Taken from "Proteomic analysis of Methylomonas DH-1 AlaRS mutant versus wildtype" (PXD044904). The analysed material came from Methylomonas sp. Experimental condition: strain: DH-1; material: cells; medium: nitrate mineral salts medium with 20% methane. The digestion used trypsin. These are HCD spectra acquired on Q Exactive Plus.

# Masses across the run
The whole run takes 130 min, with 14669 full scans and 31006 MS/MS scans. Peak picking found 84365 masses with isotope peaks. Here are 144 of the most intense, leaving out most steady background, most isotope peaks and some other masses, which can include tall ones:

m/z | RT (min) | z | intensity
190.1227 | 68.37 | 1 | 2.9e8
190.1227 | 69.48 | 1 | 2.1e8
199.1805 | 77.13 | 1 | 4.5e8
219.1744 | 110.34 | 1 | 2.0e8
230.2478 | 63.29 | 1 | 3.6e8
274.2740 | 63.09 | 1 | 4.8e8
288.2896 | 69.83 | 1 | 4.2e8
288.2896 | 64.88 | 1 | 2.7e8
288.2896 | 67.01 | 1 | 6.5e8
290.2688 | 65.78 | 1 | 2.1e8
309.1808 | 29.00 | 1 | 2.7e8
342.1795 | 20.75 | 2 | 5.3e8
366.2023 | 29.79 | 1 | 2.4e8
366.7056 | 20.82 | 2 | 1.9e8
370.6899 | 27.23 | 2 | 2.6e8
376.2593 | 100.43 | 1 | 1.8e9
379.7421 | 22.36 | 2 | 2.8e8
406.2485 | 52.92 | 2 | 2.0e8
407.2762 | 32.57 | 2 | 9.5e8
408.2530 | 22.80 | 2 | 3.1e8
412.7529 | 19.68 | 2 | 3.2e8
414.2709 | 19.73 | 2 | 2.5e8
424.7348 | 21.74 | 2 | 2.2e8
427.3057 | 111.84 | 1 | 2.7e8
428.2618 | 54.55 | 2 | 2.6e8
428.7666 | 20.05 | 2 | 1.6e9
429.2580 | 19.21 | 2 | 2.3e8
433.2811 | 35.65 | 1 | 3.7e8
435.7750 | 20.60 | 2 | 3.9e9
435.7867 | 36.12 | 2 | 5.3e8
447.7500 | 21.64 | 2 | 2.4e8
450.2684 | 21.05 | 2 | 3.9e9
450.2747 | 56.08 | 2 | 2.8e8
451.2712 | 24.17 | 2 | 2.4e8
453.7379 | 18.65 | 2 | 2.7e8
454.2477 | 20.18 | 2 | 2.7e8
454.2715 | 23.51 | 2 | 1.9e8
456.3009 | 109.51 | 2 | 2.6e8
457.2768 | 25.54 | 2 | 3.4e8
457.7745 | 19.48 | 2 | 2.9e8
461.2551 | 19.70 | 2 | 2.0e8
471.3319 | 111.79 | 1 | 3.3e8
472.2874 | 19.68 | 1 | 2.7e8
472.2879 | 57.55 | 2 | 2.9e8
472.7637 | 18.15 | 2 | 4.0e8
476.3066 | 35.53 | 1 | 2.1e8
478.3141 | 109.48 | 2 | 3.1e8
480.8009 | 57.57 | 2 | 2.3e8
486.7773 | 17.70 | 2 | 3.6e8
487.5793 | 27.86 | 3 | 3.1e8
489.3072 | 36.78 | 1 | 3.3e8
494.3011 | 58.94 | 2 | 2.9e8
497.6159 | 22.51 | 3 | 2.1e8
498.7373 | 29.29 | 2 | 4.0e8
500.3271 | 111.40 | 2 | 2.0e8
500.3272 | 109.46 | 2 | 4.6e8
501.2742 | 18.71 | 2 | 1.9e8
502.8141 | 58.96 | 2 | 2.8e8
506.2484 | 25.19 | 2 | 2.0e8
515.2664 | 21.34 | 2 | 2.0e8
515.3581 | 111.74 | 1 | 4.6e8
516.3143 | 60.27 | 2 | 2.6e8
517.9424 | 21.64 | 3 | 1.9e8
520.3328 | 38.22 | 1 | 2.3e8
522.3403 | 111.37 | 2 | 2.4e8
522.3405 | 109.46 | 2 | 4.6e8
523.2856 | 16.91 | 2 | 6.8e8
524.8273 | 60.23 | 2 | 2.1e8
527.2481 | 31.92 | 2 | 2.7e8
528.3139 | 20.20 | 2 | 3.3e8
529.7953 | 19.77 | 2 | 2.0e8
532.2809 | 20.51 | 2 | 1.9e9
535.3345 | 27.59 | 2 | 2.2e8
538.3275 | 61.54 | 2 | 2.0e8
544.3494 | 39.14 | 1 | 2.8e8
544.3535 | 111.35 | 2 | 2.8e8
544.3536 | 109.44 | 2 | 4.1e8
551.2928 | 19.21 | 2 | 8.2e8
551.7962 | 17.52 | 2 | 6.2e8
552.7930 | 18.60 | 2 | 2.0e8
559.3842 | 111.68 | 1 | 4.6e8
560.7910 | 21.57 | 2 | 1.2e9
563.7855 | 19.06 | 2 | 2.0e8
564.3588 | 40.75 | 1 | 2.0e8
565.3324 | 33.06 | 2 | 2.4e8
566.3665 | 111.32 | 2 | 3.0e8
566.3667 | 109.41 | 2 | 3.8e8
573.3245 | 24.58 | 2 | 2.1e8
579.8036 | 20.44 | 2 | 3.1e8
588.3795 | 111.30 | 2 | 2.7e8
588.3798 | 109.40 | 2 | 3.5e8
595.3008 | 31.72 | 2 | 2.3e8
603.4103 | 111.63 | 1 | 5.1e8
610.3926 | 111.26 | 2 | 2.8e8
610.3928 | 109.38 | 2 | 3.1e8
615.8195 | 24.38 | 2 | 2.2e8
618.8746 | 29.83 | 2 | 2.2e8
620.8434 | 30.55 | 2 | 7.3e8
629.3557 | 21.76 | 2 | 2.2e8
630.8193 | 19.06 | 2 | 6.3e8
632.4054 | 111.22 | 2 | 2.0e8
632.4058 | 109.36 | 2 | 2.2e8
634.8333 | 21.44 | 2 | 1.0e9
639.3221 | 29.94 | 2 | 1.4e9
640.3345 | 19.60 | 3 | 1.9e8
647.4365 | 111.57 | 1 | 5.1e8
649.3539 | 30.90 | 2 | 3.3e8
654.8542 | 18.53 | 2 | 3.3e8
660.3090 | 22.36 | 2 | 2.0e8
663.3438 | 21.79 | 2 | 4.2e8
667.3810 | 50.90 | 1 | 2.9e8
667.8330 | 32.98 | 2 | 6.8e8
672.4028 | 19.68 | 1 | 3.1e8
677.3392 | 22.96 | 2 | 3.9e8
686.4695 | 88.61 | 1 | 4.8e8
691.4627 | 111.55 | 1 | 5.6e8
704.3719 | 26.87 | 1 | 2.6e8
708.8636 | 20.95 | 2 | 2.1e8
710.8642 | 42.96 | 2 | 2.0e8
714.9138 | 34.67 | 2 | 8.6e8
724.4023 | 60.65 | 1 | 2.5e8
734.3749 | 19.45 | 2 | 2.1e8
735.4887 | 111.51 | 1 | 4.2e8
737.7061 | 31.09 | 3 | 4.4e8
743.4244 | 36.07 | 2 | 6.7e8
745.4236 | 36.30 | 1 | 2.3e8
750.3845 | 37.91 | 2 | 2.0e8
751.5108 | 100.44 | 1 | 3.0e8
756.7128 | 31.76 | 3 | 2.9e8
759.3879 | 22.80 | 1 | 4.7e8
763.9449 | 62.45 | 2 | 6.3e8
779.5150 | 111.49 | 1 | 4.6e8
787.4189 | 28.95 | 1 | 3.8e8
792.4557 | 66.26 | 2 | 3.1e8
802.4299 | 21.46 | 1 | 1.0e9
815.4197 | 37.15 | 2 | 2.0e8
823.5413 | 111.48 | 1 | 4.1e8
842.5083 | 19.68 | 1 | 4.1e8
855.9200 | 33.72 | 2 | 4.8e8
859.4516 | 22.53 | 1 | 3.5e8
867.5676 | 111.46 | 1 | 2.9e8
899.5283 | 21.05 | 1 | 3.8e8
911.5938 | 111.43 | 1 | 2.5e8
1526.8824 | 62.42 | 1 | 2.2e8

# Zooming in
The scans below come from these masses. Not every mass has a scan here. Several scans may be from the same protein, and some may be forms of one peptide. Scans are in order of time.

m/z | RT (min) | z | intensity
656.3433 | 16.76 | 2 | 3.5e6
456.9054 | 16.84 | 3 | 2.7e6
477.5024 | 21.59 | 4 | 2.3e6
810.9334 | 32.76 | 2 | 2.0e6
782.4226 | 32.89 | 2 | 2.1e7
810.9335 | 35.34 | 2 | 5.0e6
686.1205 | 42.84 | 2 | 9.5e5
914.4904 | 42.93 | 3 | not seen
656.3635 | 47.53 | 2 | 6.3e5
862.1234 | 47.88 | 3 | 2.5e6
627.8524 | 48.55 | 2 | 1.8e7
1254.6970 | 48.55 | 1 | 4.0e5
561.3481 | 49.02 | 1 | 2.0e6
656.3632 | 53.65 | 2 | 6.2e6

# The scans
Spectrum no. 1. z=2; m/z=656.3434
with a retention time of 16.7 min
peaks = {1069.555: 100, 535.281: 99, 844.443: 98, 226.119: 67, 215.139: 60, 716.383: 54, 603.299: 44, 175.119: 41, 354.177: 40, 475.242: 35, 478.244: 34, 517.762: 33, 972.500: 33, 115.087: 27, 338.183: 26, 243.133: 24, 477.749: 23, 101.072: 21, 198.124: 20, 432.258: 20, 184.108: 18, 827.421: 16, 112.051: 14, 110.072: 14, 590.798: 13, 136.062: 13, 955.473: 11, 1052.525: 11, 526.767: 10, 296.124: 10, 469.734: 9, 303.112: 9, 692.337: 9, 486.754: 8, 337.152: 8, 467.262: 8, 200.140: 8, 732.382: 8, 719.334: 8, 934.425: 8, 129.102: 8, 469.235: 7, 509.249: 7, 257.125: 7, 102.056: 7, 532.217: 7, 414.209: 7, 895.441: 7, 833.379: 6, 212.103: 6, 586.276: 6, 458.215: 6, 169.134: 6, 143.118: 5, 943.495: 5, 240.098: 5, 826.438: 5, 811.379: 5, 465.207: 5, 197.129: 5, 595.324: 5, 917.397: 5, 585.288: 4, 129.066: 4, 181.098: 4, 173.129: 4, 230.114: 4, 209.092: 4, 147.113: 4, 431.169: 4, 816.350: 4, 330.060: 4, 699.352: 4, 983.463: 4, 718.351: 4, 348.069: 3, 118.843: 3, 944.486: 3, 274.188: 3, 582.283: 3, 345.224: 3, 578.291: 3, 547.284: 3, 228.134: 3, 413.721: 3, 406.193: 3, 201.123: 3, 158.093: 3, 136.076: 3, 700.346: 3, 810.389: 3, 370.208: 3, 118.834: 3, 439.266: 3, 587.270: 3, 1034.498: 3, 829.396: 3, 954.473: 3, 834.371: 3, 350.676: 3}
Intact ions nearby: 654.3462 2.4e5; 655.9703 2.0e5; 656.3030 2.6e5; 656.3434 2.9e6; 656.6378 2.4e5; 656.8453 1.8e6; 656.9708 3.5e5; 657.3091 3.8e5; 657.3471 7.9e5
Fragment matches: 101.07 [Imm-Q], 102.06 [Imm-E], 110.07 [Imm-H], 136.08 [Imm-Y], 158.09 [y1-NH3], 175.12 [y1], 198.12 [internal-PQ-CO], 215.14 [a2], 226.12 [internal-PQ], 243.13 [b2], 257.13 [internal-QQ], 338.18 [y2], 354.18 [internal-PQQ], 370.21 [internal-QQL], 414.21 [y6-NH3^2], 458.22 [y3-NH3], 467.26 [internal-PQQL], 475.24 [y3], 478.24 [y7-NH3^2], 486.75 [y7^2], 526.77 [y8-NH3^2], 535.28 [y8^2], 578.29 [b5-H2O], 585.29 [y4-H2O], 586.28 [y4-NH3], 590.80 [y9-H2O^2], 595.32 [internal-PQQLQ], 603.30 [y4], 699.35 [y5-NH3], 716.38 [y5], 732.38 [internal-PQQLQH], 827.42 [y6-NH3], 844.44 [y6], 955.47 [y7-NH3], 972.50 [y7], 1052.53 [y8-NH3], 1069.56 [y8]
Best match: IEPQQLQHYR
Posterior probability: 65%
Close rivals: LEPQQLQHYR [30%]

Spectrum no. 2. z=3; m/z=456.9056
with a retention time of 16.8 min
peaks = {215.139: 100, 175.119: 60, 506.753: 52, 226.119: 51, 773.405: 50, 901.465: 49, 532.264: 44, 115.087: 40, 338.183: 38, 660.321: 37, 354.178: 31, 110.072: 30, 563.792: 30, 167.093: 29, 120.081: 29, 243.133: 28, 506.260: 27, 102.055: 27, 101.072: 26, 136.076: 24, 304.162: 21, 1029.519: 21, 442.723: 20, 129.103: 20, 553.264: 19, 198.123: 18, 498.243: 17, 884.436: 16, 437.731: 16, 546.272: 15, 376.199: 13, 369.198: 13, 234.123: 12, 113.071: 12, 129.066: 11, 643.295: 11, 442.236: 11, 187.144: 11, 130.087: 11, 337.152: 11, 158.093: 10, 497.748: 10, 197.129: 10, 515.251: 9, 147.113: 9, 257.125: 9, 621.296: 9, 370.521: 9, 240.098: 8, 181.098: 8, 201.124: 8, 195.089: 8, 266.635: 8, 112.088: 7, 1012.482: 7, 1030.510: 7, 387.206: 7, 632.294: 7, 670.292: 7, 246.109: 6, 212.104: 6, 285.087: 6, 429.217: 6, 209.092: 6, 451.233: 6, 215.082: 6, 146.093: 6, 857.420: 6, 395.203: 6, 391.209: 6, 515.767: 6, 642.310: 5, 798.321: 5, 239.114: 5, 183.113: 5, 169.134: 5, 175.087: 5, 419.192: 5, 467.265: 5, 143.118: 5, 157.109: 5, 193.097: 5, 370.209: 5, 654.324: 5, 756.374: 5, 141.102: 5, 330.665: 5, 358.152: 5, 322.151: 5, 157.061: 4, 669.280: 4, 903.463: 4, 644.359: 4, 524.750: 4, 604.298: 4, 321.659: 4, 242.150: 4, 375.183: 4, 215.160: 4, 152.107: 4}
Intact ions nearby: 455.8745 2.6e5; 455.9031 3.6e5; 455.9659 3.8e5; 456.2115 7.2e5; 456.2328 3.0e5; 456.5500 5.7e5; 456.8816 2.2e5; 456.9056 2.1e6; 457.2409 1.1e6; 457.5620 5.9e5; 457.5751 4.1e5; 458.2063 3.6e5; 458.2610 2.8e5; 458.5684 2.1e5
Fragment matches: 101.07 [Imm-Q], 102.06 [Imm-E], 110.07 [Imm-H], 112.09 [Imm-R-NH3], 136.08 [Imm-Y], 157.11 [y1-H2O], 158.09 [y1-NH3], 175.12 [y1], 198.12 [internal-PQ-CO], 215.14 [a2], 226.12 [internal-PQ], 242.15 [internal-QL], 243.13 [b2], 257.13 [internal-QQ], 266.64 [y3^2], 322.15 [y4-NH3^2], 330.67 [y4^2], 338.18 [y2], 354.18 [internal-PQQ], 358.15 [internal-H[+57.0215]Y], 370.21 [internal-QQL], 376.20 [y8^3], 387.21 [y5^2], 442.72 [y6-NH3^2], 451.23 [y6^2], 467.27 [internal-PQQL], 506.75 [y7-NH3^2], 532.26 [y3], 563.79 [y8^2], 642.31 [y4-H2O], 643.30 [y4-NH3], 660.32 [y4], 756.37 [y5-NH3], 773.41 [y5], 884.44 [y6-NH3], 901.47 [y6], 1029.52 [y7]
Best match: IEPQQLQH[+57.0215]YR
Posterior probability: 65%
Close rivals: LEPQQLQH[+57.0215]YR [10%]; none of these [25%]

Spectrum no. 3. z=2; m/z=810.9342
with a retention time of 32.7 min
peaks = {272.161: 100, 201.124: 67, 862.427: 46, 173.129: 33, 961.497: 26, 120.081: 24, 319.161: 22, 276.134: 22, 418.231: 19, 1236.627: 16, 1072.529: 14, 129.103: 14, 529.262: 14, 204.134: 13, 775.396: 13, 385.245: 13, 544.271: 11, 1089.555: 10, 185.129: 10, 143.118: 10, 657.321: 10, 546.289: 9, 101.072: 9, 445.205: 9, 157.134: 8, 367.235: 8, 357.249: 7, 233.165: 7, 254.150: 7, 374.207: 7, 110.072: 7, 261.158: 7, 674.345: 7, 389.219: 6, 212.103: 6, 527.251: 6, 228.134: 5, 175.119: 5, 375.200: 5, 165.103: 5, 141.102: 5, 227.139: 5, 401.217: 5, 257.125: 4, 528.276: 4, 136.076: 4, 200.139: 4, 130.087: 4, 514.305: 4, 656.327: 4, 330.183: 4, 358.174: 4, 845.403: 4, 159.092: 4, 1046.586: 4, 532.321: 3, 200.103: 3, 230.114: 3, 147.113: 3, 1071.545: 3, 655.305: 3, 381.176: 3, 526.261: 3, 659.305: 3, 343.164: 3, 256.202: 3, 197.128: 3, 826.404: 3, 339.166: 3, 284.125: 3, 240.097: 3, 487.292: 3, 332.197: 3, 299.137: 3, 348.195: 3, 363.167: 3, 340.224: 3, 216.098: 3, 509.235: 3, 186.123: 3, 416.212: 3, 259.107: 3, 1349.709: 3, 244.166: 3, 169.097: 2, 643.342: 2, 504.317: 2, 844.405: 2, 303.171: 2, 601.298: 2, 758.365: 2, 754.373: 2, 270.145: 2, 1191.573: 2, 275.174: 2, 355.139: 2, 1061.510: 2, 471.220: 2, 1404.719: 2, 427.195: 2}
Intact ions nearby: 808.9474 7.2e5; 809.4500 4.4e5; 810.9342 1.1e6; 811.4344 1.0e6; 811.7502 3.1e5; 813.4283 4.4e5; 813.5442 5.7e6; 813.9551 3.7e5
Fragment matches: 101.07 [Imm-Q], 120.08 [Imm-F], 129.10 [y1-H2O], 130.09 [y1-NH3], 147.11 [y1], 157.13 [internal-LA-CO], 173.13 [a2], 185.13 [internal-LA], 200.14 [internal-QV-CO], 201.12 [b2], 212.10 [internal-TQ-H2O], 228.13 [internal-QV], 230.11 [internal-TQ], 233.17 [internal-LF-CO], 244.17 [a3], 254.15 [b3-H2O], 257.13 [internal-QQ], 261.16 [internal-LF], 272.16 [b3], 276.13 [internal-FQ], 319.16 [y2], 332.20 [internal-ALF], 357.25 [a4], 358.17 [internal-TQQ], 367.24 [b4-H2O], 385.25 [b4], 389.22 [internal-LFQ], 416.21 [internal-QVST], 418.23 [y3], 445.21 [internal-STQQ], 514.31 [b5-H2O], 528.28 [y4-H2O], 529.26 [y4-NH3], 546.29 [y4], 643.34 [b6-NH3], 657.32 [y5-NH3], 674.35 [y5], 758.37 [y6-NH3], 775.40 [y6], 845.40 [y7-NH3], 862.43 [y7], 961.50 [y8], 1071.55 [y9-H2O], 1072.53 [y9-NH3], 1089.56 [y9], 1236.63 [y10], 1349.71 [y11]
Best match: SLALFQVSTQQVD[+57.0215]K
Posterior probability: 75%
Close rivals: none of these [25%]

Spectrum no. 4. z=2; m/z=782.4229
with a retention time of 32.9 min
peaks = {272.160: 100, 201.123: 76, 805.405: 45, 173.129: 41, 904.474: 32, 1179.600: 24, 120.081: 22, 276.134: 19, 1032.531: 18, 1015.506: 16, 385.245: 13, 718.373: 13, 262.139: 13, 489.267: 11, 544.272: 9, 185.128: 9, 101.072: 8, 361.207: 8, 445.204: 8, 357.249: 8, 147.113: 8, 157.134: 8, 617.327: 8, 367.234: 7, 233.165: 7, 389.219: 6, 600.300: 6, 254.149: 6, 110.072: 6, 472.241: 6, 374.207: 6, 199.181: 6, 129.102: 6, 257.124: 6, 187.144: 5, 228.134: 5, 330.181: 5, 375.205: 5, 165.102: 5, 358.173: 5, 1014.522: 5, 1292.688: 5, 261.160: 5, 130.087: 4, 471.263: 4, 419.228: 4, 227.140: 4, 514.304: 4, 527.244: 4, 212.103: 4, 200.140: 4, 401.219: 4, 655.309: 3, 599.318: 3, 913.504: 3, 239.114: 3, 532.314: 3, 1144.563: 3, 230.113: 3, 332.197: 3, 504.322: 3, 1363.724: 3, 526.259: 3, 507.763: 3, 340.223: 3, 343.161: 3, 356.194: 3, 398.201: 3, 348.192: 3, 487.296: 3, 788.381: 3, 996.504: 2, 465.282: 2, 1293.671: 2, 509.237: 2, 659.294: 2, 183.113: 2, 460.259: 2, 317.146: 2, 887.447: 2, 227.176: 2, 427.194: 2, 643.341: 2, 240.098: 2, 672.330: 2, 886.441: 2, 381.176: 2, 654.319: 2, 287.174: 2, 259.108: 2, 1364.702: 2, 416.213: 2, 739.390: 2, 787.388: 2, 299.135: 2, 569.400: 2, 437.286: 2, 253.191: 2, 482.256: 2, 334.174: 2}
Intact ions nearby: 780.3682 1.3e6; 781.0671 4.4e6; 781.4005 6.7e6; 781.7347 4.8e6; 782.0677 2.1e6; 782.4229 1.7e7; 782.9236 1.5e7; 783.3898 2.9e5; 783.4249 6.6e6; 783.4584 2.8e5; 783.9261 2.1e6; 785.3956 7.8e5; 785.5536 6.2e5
Fragment matches: 101.07 [Imm-Q], 120.08 [Imm-F], 129.10 [y1-H2O], 130.09 [y1-NH3], 147.11 [y1], 157.13 [internal-LA-CO], 173.13 [a2], 183.11 [b2-H2O], 185.13 [internal-LA], 200.14 [internal-QV-CO], 201.12 [b2], 212.10 [internal-TQ-H2O], 228.13 [internal-QV], 230.11 [internal-TQ], 233.17 [internal-LF-CO], 254.15 [b3-H2O], 257.12 [internal-QQ], 261.16 [internal-LF], 262.14 [y2], 272.16 [b3], 276.13 [internal-FQ], 299.14 [internal-STQ-H2O], 317.15 [internal-STQ], 332.20 [internal-ALF], 343.16 [internal-QVD], 356.19 [internal-QQV], 357.25 [a4], 358.17 [internal-TQQ], 361.21 [y3], 367.23 [b4-H2O], 375.21 [internal-FQV], 385.25 [b4], 389.22 [internal-LFQ], 416.21 [internal-QVST], 445.20 [internal-STQQ], 460.26 [internal-ALFQ], 472.24 [y4-NH3], 489.27 [y4], 504.32 [a5], 507.76 [y9-H2O^2], 514.30 [b5-H2O], 532.31 [b5], 599.32 [y5-H2O], 600.30 [y5-NH3], 617.33 [y5], 643.34 [b6-NH3], 718.37 [y6], 787.39 [y7-H2O], 788.38 [y7-NH3], 805.41 [y7], 887.45 [y8-NH3], 904.47 [y8], 1014.52 [y9-H2O], 1015.51 [y9-NH3], 1032.53 [y9], 1179.60 [y10], 1292.69 [y11], 1363.72 [y12]
Best match: SLALFQVSTQQVDK
Posterior probability: 99%

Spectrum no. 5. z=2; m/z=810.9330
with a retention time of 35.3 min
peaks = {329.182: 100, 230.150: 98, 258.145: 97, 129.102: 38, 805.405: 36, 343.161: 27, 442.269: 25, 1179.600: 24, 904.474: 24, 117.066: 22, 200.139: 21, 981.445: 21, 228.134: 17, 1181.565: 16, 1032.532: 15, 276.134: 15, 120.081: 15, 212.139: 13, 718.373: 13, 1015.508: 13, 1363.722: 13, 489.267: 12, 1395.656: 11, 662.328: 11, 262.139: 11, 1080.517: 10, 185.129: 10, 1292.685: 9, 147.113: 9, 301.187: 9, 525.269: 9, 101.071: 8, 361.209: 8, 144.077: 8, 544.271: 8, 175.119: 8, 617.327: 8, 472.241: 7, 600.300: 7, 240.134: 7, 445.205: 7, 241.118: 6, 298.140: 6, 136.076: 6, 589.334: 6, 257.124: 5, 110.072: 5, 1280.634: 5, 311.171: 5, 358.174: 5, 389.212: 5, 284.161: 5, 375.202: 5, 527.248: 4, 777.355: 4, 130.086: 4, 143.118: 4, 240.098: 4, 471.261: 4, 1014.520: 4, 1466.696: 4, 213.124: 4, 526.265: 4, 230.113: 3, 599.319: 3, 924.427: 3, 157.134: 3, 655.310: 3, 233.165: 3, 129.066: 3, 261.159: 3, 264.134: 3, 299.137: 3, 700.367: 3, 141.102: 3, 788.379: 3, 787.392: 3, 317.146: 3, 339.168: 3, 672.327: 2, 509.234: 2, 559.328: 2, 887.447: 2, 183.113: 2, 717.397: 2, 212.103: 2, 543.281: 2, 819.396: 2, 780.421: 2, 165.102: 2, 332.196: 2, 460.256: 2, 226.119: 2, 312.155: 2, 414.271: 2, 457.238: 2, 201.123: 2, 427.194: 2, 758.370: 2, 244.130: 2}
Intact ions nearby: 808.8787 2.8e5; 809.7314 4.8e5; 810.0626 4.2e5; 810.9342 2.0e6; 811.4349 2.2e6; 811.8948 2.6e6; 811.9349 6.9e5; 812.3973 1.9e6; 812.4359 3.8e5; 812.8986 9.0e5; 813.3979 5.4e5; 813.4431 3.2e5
Against scan 4, the neutral mass is about 57.02 Da heavier. Recurring here: scan 4's y5, y6, y7, y8, y9, y10, y11 and y12. Shifted by that mass: that scan's b2 to 258.15, b3 to 329.18, b4 to 442.27, b5 to 589.33.
Fragment matches: 101.07 [Imm-Q], 117.07 [a1], 120.08 [Imm-F], 129.10 [y1-H2O], 130.09 [y1-NH3], 147.11 [y1], 157.13 [internal-LA-CO], 185.13 [internal-LA], 200.14 [internal-QV-CO], 212.10 [internal-TQ-H2O], 228.13 [internal-QV], 230.11 [internal-TQ], 230.15 [a2], 233.17 [internal-LF-CO], 240.13 [b2-H2O], 244.13 [y2-H2O], 257.12 [internal-QQ], 258.15 [b2], 261.16 [internal-LF], 262.14 [y2], 276.13 [internal-FQ], 299.14 [internal-STQ-H2O], 301.19 [a3], 311.17 [b3-H2O], 317.15 [internal-STQ], 329.18 [b3], 332.20 [internal-ALF], 343.16 [internal-QVD], 358.17 [internal-TQQ], 361.21 [y3], 375.20 [internal-FQV], 414.27 [a4], 442.27 [b4], 445.21 [internal-STQQ], 457.24 [internal-TQQV], 460.26 [internal-ALFQ], 471.26 [y4-H2O], 472.24 [y4-NH3], 489.27 [y4], 589.33 [b5], 599.32 [y5-H2O], 600.30 [y5-NH3], 617.33 [y5], 700.37 [b6-NH3], 717.40 [b6], 718.37 [y6], 787.39 [y7-H2O], 788.38 [y7-NH3], 805.41 [y7], 887.45 [y8-NH3], 904.47 [y8], 1014.52 [y9-H2O], 1015.51 [y9-NH3], 1032.53 [y9], 1179.60 [y10], 1292.69 [y11], 1363.72 [y12]
Best match: [+57.0215]-SLALFQVSTQQVDK
Posterior probability: 65%
Close rivals: none of these [35%]

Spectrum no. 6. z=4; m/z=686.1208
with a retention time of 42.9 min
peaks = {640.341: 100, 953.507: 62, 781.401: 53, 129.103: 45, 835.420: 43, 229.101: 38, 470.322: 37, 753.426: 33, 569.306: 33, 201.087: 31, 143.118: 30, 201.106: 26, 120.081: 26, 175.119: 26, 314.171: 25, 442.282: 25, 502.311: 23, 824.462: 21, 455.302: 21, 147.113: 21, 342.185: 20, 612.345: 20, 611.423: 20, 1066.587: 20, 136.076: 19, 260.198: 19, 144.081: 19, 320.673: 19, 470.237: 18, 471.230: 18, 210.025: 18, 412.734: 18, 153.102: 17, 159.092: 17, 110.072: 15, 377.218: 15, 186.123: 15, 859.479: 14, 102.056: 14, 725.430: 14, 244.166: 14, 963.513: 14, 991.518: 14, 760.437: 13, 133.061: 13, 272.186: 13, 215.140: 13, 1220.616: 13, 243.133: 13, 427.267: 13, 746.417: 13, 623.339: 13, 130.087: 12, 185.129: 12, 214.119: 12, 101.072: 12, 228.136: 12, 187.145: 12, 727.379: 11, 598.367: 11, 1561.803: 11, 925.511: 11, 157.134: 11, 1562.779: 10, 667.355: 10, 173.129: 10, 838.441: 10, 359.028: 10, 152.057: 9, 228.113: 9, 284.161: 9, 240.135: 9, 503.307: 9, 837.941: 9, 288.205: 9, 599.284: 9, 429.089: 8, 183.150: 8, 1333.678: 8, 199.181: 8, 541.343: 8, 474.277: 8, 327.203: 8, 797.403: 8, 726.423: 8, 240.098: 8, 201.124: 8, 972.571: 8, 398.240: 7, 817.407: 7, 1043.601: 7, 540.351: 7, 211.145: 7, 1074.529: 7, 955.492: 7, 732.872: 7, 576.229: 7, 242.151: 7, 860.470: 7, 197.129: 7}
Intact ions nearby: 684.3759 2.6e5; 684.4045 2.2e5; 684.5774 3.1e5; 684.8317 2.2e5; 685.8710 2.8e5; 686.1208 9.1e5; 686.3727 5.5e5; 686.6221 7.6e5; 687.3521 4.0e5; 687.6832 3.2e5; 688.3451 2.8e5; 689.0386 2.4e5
Fragment matches: 101.07 [Imm-Q], 102.06 [Imm-E], 129.10 [y1-H2O], 130.09 [y1-NH3], 136.08 [Imm-Y], 147.11 [y1], 260.20 [y2], 314.17 [internal-IAE], 320.67 [b6^2], 342.19 [internal-LPM], 377.22 [b7^2], 412.73 [b8^2], 470.24 [b4], 471.23 [internal-PMIE], 569.31 [b5], 576.23 [internal-PDAYE], 599.28 [internal-PMIEQ], 612.35 [a6], 623.34 [y5], 640.34 [b6], 667.36 [y11^2], 725.43 [a7], 727.38 [internal-PMIEQK], 732.87 [y12^2], 753.43 [b7], 781.40 [y13^2], 817.41 [y7-H2O], 824.46 [b8], 835.42 [y7], 837.94 [y14^2], 838.44 [y14^2+i], 925.51 [a9], 953.51 [b9], 963.51 [y8], 1066.59 [b10], 1220.62 [y10], 1561.80 [y13]
Best match: RSPEVAIAELLPMIEQKPDAYELK selected as M+1
Posterior probability: 99%

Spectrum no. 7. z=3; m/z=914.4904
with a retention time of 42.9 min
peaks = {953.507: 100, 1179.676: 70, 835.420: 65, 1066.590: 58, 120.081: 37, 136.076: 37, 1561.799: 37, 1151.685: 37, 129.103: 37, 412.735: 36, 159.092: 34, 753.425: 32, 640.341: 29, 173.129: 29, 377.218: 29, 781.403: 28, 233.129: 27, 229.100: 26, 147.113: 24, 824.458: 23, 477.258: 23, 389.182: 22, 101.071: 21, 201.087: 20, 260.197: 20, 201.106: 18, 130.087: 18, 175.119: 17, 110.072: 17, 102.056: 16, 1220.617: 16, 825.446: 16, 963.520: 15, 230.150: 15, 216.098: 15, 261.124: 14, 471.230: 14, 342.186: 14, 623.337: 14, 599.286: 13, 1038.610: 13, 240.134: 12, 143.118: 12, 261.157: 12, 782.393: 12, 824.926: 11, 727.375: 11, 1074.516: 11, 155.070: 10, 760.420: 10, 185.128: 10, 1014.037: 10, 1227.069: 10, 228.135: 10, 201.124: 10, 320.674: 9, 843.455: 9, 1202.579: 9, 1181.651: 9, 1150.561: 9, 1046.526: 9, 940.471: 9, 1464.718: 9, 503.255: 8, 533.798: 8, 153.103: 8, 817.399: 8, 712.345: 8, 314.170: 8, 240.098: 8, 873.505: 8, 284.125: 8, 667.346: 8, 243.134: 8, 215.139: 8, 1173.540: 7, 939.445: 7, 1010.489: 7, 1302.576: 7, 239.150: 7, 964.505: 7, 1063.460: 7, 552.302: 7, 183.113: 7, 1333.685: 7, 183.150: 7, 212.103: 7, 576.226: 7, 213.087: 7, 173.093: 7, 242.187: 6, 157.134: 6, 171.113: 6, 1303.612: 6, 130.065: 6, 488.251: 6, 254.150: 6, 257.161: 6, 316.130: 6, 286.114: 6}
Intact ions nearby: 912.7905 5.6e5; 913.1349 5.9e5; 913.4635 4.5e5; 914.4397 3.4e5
Fragment matches: 101.07 [Imm-Q], 102.06 [Imm-E], 129.10 [y1-H2O], 130.09 [y1-NH3], 136.08 [Imm-Y], 143.12 [internal-VA-CO], 147.11 [y1], 157.13 [internal-AI-CO], 171.11 [internal-VA], 173.09 [internal-AE-CO], 185.13 [internal-AI], 201.09 [internal-AE], 201.11 [internal-PM-CO], 213.09 [internal-PD], 215.14 [internal-EL-CO], 229.10 [internal-PM], 242.19 [y2-H2O], 243.13 [internal-EL], 257.16 [internal-QK], 260.20 [y2], 284.13 [internal-PDA], 314.17 [internal-IAE], 320.67 [b6^2], 342.19 [internal-LPM], 377.22 [b7^2], 412.74 [b8^2], 471.23 [internal-PMIE], 477.26 [b9^2], 533.80 [b10^2], 552.30 [y4], 576.23 [internal-PDAYE], 599.29 [internal-PMIEQ], 623.34 [y5], 640.34 [b6], 667.35 [y11^2], 753.43 [b7], 781.40 [y13^2], 817.40 [y7-H2O], 824.46 [b8], 825.45 [b15^2], 835.42 [y7], 953.51 [b9], 963.52 [y8], 1066.59 [b10], 1151.69 [a11], 1179.68 [b11], 1220.62 [y10], 1333.69 [y11], 1561.80 [y13]
Best match: RSPEVAIAELLPMIEQKPDAYELK selected as M+1
Posterior probability: 99%

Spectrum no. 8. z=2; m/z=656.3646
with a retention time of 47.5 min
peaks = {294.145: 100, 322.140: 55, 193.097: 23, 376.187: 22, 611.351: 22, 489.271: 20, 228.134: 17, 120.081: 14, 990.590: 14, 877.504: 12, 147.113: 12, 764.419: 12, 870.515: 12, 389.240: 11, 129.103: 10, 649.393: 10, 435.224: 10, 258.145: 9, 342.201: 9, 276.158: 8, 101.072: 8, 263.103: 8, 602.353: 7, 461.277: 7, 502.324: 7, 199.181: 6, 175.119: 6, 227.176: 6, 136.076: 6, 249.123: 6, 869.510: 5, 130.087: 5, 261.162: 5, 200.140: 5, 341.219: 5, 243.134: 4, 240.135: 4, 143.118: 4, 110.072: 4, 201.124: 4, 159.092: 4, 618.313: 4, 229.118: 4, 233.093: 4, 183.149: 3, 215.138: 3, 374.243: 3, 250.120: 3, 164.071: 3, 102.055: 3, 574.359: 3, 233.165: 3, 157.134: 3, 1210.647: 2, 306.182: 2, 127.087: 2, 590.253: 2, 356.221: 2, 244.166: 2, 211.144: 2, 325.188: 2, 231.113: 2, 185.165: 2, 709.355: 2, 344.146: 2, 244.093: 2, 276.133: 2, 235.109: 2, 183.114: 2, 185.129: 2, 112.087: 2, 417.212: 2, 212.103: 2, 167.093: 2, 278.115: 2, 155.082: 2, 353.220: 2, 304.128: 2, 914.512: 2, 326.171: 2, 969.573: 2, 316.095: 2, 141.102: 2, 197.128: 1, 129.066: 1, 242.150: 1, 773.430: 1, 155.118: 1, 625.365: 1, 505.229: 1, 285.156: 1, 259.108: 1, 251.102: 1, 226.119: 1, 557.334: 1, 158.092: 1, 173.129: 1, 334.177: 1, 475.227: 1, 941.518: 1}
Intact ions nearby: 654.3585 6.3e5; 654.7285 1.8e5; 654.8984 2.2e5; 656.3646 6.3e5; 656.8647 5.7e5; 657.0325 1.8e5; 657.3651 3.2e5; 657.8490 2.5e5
Fragment matches: 102.06 [Imm-E], 120.08 [Imm-F], 129.10 [y1-H2O], 130.09 [y1-NH3], 136.08 [Imm-Y], 147.11 [y1], 199.18 [internal-LI-CO], 201.12 [internal-ID-CO], 215.14 [internal-LE-CO], 227.18 [internal-LI], 229.12 [internal-ID], 233.17 [internal-FL-CO], 235.11 [internal-DF-CO], 243.13 [internal-LE], 258.15 [y2-H2O], 261.16 [internal-FL], 263.10 [internal-DF], 276.16 [y2], 294.15 [a2], 304.13 [b2-H2O], 322.14 [b2], 342.20 [internal-LID], 356.22 [internal-LLE], 374.24 [internal-FLL], 376.19 [internal-IDF], 389.24 [y3], 417.21 [b3-H2O], 435.22 [b3], 489.27 [internal-LIDF], 502.32 [y4], 649.39 [y5], 764.42 [y6], 877.50 [y7], 990.59 [y8]
Best match: [+57.0215]-TYLIDFLLEK
Posterior probability: 45%
Close rivals: none of these [55%]

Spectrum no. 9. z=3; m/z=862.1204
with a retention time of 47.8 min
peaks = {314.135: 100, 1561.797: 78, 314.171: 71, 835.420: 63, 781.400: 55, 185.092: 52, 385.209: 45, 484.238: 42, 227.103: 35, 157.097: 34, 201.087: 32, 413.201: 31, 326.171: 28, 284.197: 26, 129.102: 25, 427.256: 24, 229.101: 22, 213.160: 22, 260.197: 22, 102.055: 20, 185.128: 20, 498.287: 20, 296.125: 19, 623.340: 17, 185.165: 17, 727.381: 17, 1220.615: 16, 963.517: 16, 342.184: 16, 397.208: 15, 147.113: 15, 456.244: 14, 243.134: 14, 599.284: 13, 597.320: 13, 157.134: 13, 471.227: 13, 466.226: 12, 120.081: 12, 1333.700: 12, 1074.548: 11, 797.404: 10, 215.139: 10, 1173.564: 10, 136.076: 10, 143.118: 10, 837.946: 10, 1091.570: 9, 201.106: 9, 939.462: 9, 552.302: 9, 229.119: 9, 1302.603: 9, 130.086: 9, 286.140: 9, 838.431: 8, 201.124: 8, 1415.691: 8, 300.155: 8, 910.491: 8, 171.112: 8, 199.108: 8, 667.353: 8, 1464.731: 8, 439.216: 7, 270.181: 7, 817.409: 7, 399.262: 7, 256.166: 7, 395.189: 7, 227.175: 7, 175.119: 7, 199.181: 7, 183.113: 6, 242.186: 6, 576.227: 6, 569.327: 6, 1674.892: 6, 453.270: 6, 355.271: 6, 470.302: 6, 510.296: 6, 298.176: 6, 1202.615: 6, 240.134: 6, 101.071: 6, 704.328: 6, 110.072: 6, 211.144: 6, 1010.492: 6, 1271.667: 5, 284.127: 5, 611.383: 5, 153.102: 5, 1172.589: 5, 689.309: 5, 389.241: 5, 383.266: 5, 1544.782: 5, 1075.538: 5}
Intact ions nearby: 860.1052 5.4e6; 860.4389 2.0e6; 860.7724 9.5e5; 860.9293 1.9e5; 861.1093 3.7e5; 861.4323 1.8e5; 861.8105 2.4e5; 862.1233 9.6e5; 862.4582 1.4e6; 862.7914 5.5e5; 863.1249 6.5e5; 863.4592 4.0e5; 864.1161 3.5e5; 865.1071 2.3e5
Fragment matches: 101.07 [Imm-Q], 102.06 [Imm-E], 129.10 [y1-H2O], 130.09 [y1-NH3], 136.08 [Imm-Y], 143.12 [internal-VA-CO], 147.11 [y1], 157.10 [a2], 157.13 [internal-AI-CO], 171.11 [internal-VA], 185.09 [b2], 185.13 [internal-AI], 199.11 [internal-PE-CO], 199.18 [internal-LL-CO], 201.09 [internal-AE], 201.11 [internal-PM-CO], 201.12 [internal-EV-CO], 211.14 [internal-LP], 215.14 [internal-EL-CO], 227.10 [internal-PE], 227.18 [internal-LL], 229.10 [internal-PM], 229.12 [internal-EV], 242.19 [y2-H2O], 243.13 [internal-EL], 256.17 [internal-AIA], 260.20 [y2], 284.20 [internal-VAI], 286.14 [a3], 296.13 [b3-H2O], 300.16 [internal-EVA], 314.14 [b3], 314.17 [internal-IAE], 326.17 [internal-PEV], 342.18 [internal-LPM], 385.21 [a4], 389.24 [y3], 395.19 [b4-H2O], 397.21 [internal-PEVA], 413.20 [b4], 427.26 [internal-IAEL], 453.27 [internal-ELLP], 456.24 [a5], 466.23 [b5-H2O], 471.23 [internal-PMIE], 484.24 [b5], 510.30 [internal-PEVAI], 552.30 [y4], 569.33 [a6], 576.23 [internal-PDAYE], 597.32 [b6], 599.28 [internal-PMIEQ], 623.34 [y5], 667.35 [y11^2], 727.38 [internal-PMIEQK], 781.40 [y13^2], 797.40 [b8], 817.41 [y7-H2O], 835.42 [y7], 837.95 [y14^2], 910.49 [b9], 963.52 [y8], 1074.55 [y9-NH3], 1091.57 [y9], 1202.62 [y10-H2O], 1220.62 [y10], 1333.70 [y11], 1464.73 [y12], 1544.78 [y13-NH3], 1561.80 [y13], 1674.89 [y14]
Best match: SPEVAIAELLPMIEQKPDAYELK
Posterior probability: 99%

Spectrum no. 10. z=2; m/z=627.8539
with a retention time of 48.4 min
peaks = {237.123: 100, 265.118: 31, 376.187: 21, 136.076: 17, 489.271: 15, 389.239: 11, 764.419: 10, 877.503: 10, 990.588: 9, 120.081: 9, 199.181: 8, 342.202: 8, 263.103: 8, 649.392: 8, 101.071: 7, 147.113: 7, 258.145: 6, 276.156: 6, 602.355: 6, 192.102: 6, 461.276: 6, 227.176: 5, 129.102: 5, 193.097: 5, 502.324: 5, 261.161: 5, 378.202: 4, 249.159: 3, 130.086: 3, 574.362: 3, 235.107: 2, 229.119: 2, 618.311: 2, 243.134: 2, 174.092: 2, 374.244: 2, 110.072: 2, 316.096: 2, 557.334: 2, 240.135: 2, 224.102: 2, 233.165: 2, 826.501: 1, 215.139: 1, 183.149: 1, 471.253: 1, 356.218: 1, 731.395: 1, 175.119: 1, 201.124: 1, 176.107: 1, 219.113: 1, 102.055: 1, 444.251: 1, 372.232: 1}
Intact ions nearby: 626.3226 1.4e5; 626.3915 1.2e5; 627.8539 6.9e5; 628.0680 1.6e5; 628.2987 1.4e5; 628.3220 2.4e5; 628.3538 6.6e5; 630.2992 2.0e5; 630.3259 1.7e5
Fragment matches: 102.06 [Imm-E], 120.08 [Imm-F], 129.10 [y1-H2O], 130.09 [y1-NH3], 136.08 [Imm-Y], 147.11 [y1], 199.18 [internal-LI-CO], 201.12 [internal-ID-CO], 215.14 [internal-LE-CO], 227.18 [internal-LI], 229.12 [internal-ID], 233.17 [internal-FL-CO], 235.11 [internal-DF-CO], 237.12 [a2], 243.13 [internal-LE], 258.15 [y2-H2O], 261.16 [internal-FL], 263.10 [internal-DF], 265.12 [b2], 276.16 [y2], 342.20 [internal-LID], 356.22 [internal-LLE], 374.24 [internal-FLL], 376.19 [internal-IDF], 378.20 [b3], 389.24 [y3], 489.27 [internal-LIDF], 502.32 [y4], 649.39 [y5], 764.42 [y6], 877.50 [y7], 990.59 [y8]
Best match: TYLIDFLLEK
Posterior probability: 99%

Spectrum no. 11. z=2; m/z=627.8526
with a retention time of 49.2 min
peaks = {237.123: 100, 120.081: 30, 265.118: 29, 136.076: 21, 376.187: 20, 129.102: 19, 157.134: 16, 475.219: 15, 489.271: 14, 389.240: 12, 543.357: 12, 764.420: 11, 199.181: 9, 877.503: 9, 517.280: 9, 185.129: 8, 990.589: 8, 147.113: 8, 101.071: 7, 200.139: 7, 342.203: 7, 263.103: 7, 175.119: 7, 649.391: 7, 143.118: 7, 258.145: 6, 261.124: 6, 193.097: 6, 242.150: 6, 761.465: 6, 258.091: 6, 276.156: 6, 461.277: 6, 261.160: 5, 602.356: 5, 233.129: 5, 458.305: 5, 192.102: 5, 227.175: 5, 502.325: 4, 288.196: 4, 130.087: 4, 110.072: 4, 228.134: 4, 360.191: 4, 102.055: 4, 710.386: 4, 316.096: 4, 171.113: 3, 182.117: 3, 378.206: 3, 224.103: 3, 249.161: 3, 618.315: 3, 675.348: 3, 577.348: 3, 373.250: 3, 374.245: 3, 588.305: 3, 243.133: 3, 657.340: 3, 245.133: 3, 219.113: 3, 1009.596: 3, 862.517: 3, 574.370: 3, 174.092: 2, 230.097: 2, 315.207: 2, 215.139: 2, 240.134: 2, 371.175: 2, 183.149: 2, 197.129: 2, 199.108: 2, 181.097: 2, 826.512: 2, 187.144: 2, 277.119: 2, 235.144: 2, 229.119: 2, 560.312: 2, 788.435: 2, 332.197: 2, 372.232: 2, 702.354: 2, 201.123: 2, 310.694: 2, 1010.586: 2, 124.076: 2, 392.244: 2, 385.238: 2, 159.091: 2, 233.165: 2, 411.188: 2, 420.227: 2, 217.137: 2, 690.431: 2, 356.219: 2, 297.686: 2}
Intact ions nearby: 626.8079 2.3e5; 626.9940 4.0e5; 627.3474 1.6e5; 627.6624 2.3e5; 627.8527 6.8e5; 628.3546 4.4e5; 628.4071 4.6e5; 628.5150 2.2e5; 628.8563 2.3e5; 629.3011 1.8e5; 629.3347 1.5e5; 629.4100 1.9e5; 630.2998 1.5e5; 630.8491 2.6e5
Same precursor as scan 10. Recurring here: scan 10's y1, y2, y3, y4, y5, y6, y7 and y8.
Fragment matches: 102.06 [Imm-E], 120.08 [Imm-F], 129.10 [y1-H2O], 130.09 [y1-NH3], 136.08 [Imm-Y], 147.11 [y1], 199.18 [internal-LI-CO], 201.12 [internal-ID-CO], 215.14 [internal-LE-CO], 227.18 [internal-LI], 229.12 [internal-ID], 233.17 [internal-FL-CO], 237.12 [a2], 243.13 [internal-LE], 258.15 [y2-H2O], 261.16 [internal-FL], 263.10 [internal-DF], 265.12 [b2], 276.16 [y2], 342.20 [internal-LID], 356.22 [internal-LLE], 360.19 [b3-H2O], 374.25 [internal-FLL], 376.19 [internal-IDF], 378.21 [b3], 389.24 [y3], 489.27 [internal-LIDF], 502.33 [y4], 588.31 [b5-H2O], 649.39 [y5], 764.42 [y6], 877.50 [y7], 990.59 [y8]
Best match: TYLIDFLLEK
Posterior probability: 99%

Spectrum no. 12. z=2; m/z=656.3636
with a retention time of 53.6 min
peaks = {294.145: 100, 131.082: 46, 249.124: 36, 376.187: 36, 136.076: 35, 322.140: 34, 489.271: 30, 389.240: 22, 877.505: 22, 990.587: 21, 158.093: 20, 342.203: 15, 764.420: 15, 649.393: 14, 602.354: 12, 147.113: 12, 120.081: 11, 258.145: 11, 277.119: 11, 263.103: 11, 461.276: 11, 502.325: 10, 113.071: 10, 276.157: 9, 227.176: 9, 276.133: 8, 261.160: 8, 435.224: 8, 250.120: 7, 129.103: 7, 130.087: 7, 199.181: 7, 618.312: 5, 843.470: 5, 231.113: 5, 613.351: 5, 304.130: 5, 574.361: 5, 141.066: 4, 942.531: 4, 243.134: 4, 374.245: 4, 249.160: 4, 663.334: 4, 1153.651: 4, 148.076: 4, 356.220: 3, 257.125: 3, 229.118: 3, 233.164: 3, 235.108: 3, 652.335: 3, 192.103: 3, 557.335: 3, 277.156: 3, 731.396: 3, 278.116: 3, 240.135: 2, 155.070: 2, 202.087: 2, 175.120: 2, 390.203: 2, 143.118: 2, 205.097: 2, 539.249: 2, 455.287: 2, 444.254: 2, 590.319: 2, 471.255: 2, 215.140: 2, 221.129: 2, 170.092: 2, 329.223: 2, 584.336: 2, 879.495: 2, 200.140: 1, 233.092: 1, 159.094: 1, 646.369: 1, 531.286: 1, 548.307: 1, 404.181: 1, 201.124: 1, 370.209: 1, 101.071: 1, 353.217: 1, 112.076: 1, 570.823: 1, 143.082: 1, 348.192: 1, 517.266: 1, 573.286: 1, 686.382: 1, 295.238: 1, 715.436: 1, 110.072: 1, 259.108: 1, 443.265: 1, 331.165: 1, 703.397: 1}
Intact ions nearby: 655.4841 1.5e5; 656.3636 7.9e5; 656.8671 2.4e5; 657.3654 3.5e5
Against scan 10, this peptide measures about 57.02 Da heavier. Recurring here: that scan's y1, y2, y3, y4, y5, y6, y7 and y8. Moved by the same mass: scan 10's b2 to 322.14, b3 to 435.22.
Fragment matches: 120.08 [Imm-F], 129.10 [y1-H2O], 130.09 [y1-NH3], 131.08 [a1], 136.08 [Imm-Y], 147.11 [y1], 199.18 [internal-LI-CO], 201.12 [internal-ID-CO], 215.14 [internal-LE-CO], 227.18 [internal-LI], 229.12 [internal-ID], 233.16 [internal-FL-CO], 235.11 [internal-DF-CO], 243.13 [internal-LE], 249.16 [internal-YL-CO], 258.15 [y2-H2O], 261.16 [internal-FL], 263.10 [internal-DF], 276.16 [y2], 277.16 [internal-YL], 294.15 [a2], 304.13 [b2-H2O], 322.14 [b2], 342.20 [internal-LID], 356.22 [internal-LLE], 374.25 [internal-FLL], 376.19 [internal-IDF], 389.24 [y3], 435.22 [b3], 489.27 [internal-LIDF], 502.33 [y4], 548.31 [b4], 649.39 [y5], 663.33 [b5], 764.42 [y6], 877.51 [y7], 990.59 [y8], 1153.65 [y9]
Best match: [+57.0215]-TYLIDFLLEK
Posterior probability: 85%
Close rivals: none of these [15%]

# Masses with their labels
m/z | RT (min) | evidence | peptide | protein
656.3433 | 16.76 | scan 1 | IEPQQLQHYR (I or L uncertain) | Uncharacterized protein (A0A291IJE5)
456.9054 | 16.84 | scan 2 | IEPQQLQH[+57.0215]YR (uncertain) | Uncharacterized protein (A0A291IJE5), if the peptide is right
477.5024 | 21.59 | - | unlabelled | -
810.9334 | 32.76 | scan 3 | SLALFQVSTQQVD[+57.0215]K (uncertain) | Uncharacterized protein (A0A291IJE5), if the peptide is right
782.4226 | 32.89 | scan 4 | SLALFQVSTQQVDK | Uncharacterized protein (A0A291IJE5)
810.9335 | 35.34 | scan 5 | [+57.0215]-SLALFQVSTQQVDK (uncertain) | Uncharacterized protein (A0A291IJE5), if the peptide is right
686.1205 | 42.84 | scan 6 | RSPEVAIAELLPMIEQKPDAYELK selected as M+1 | Uncharacterized protein (A0A291IJE5)
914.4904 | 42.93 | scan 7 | RSPEVAIAELLPMIEQKPDAYELK selected as M+1 | Uncharacterized protein (A0A291IJE5)
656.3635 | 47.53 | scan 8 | [+57.0215]-TYLIDFLLEK (only a guess) | Uncharacterized protein (A0A291IJE5), if the peptide is right
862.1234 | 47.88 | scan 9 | SPEVAIAELLPMIEQKPDAYELK | Uncharacterized protein (A0A291IJE5)
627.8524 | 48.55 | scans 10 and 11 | TYLIDFLLEK | Uncharacterized protein (A0A291IJE5)
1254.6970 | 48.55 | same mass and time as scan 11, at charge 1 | TYLIDFLLEK | Uncharacterized protein (A0A291IJE5)
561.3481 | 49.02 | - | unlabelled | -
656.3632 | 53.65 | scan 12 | [+57.0215]-TYLIDFLLEK | Uncharacterized protein (A0A291IJE5)

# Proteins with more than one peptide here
- Scans 1, 4, 6, 7, 9, 10, 11 and 12: 5 peptides of Uncharacterized protein (A1356_13645, A0A291IJE5, Methylomonas koyamae). These scans cover residues 228-251 and 271-304 of its 794 residues. Scans 2, 3, 5 and 8 may belong here too.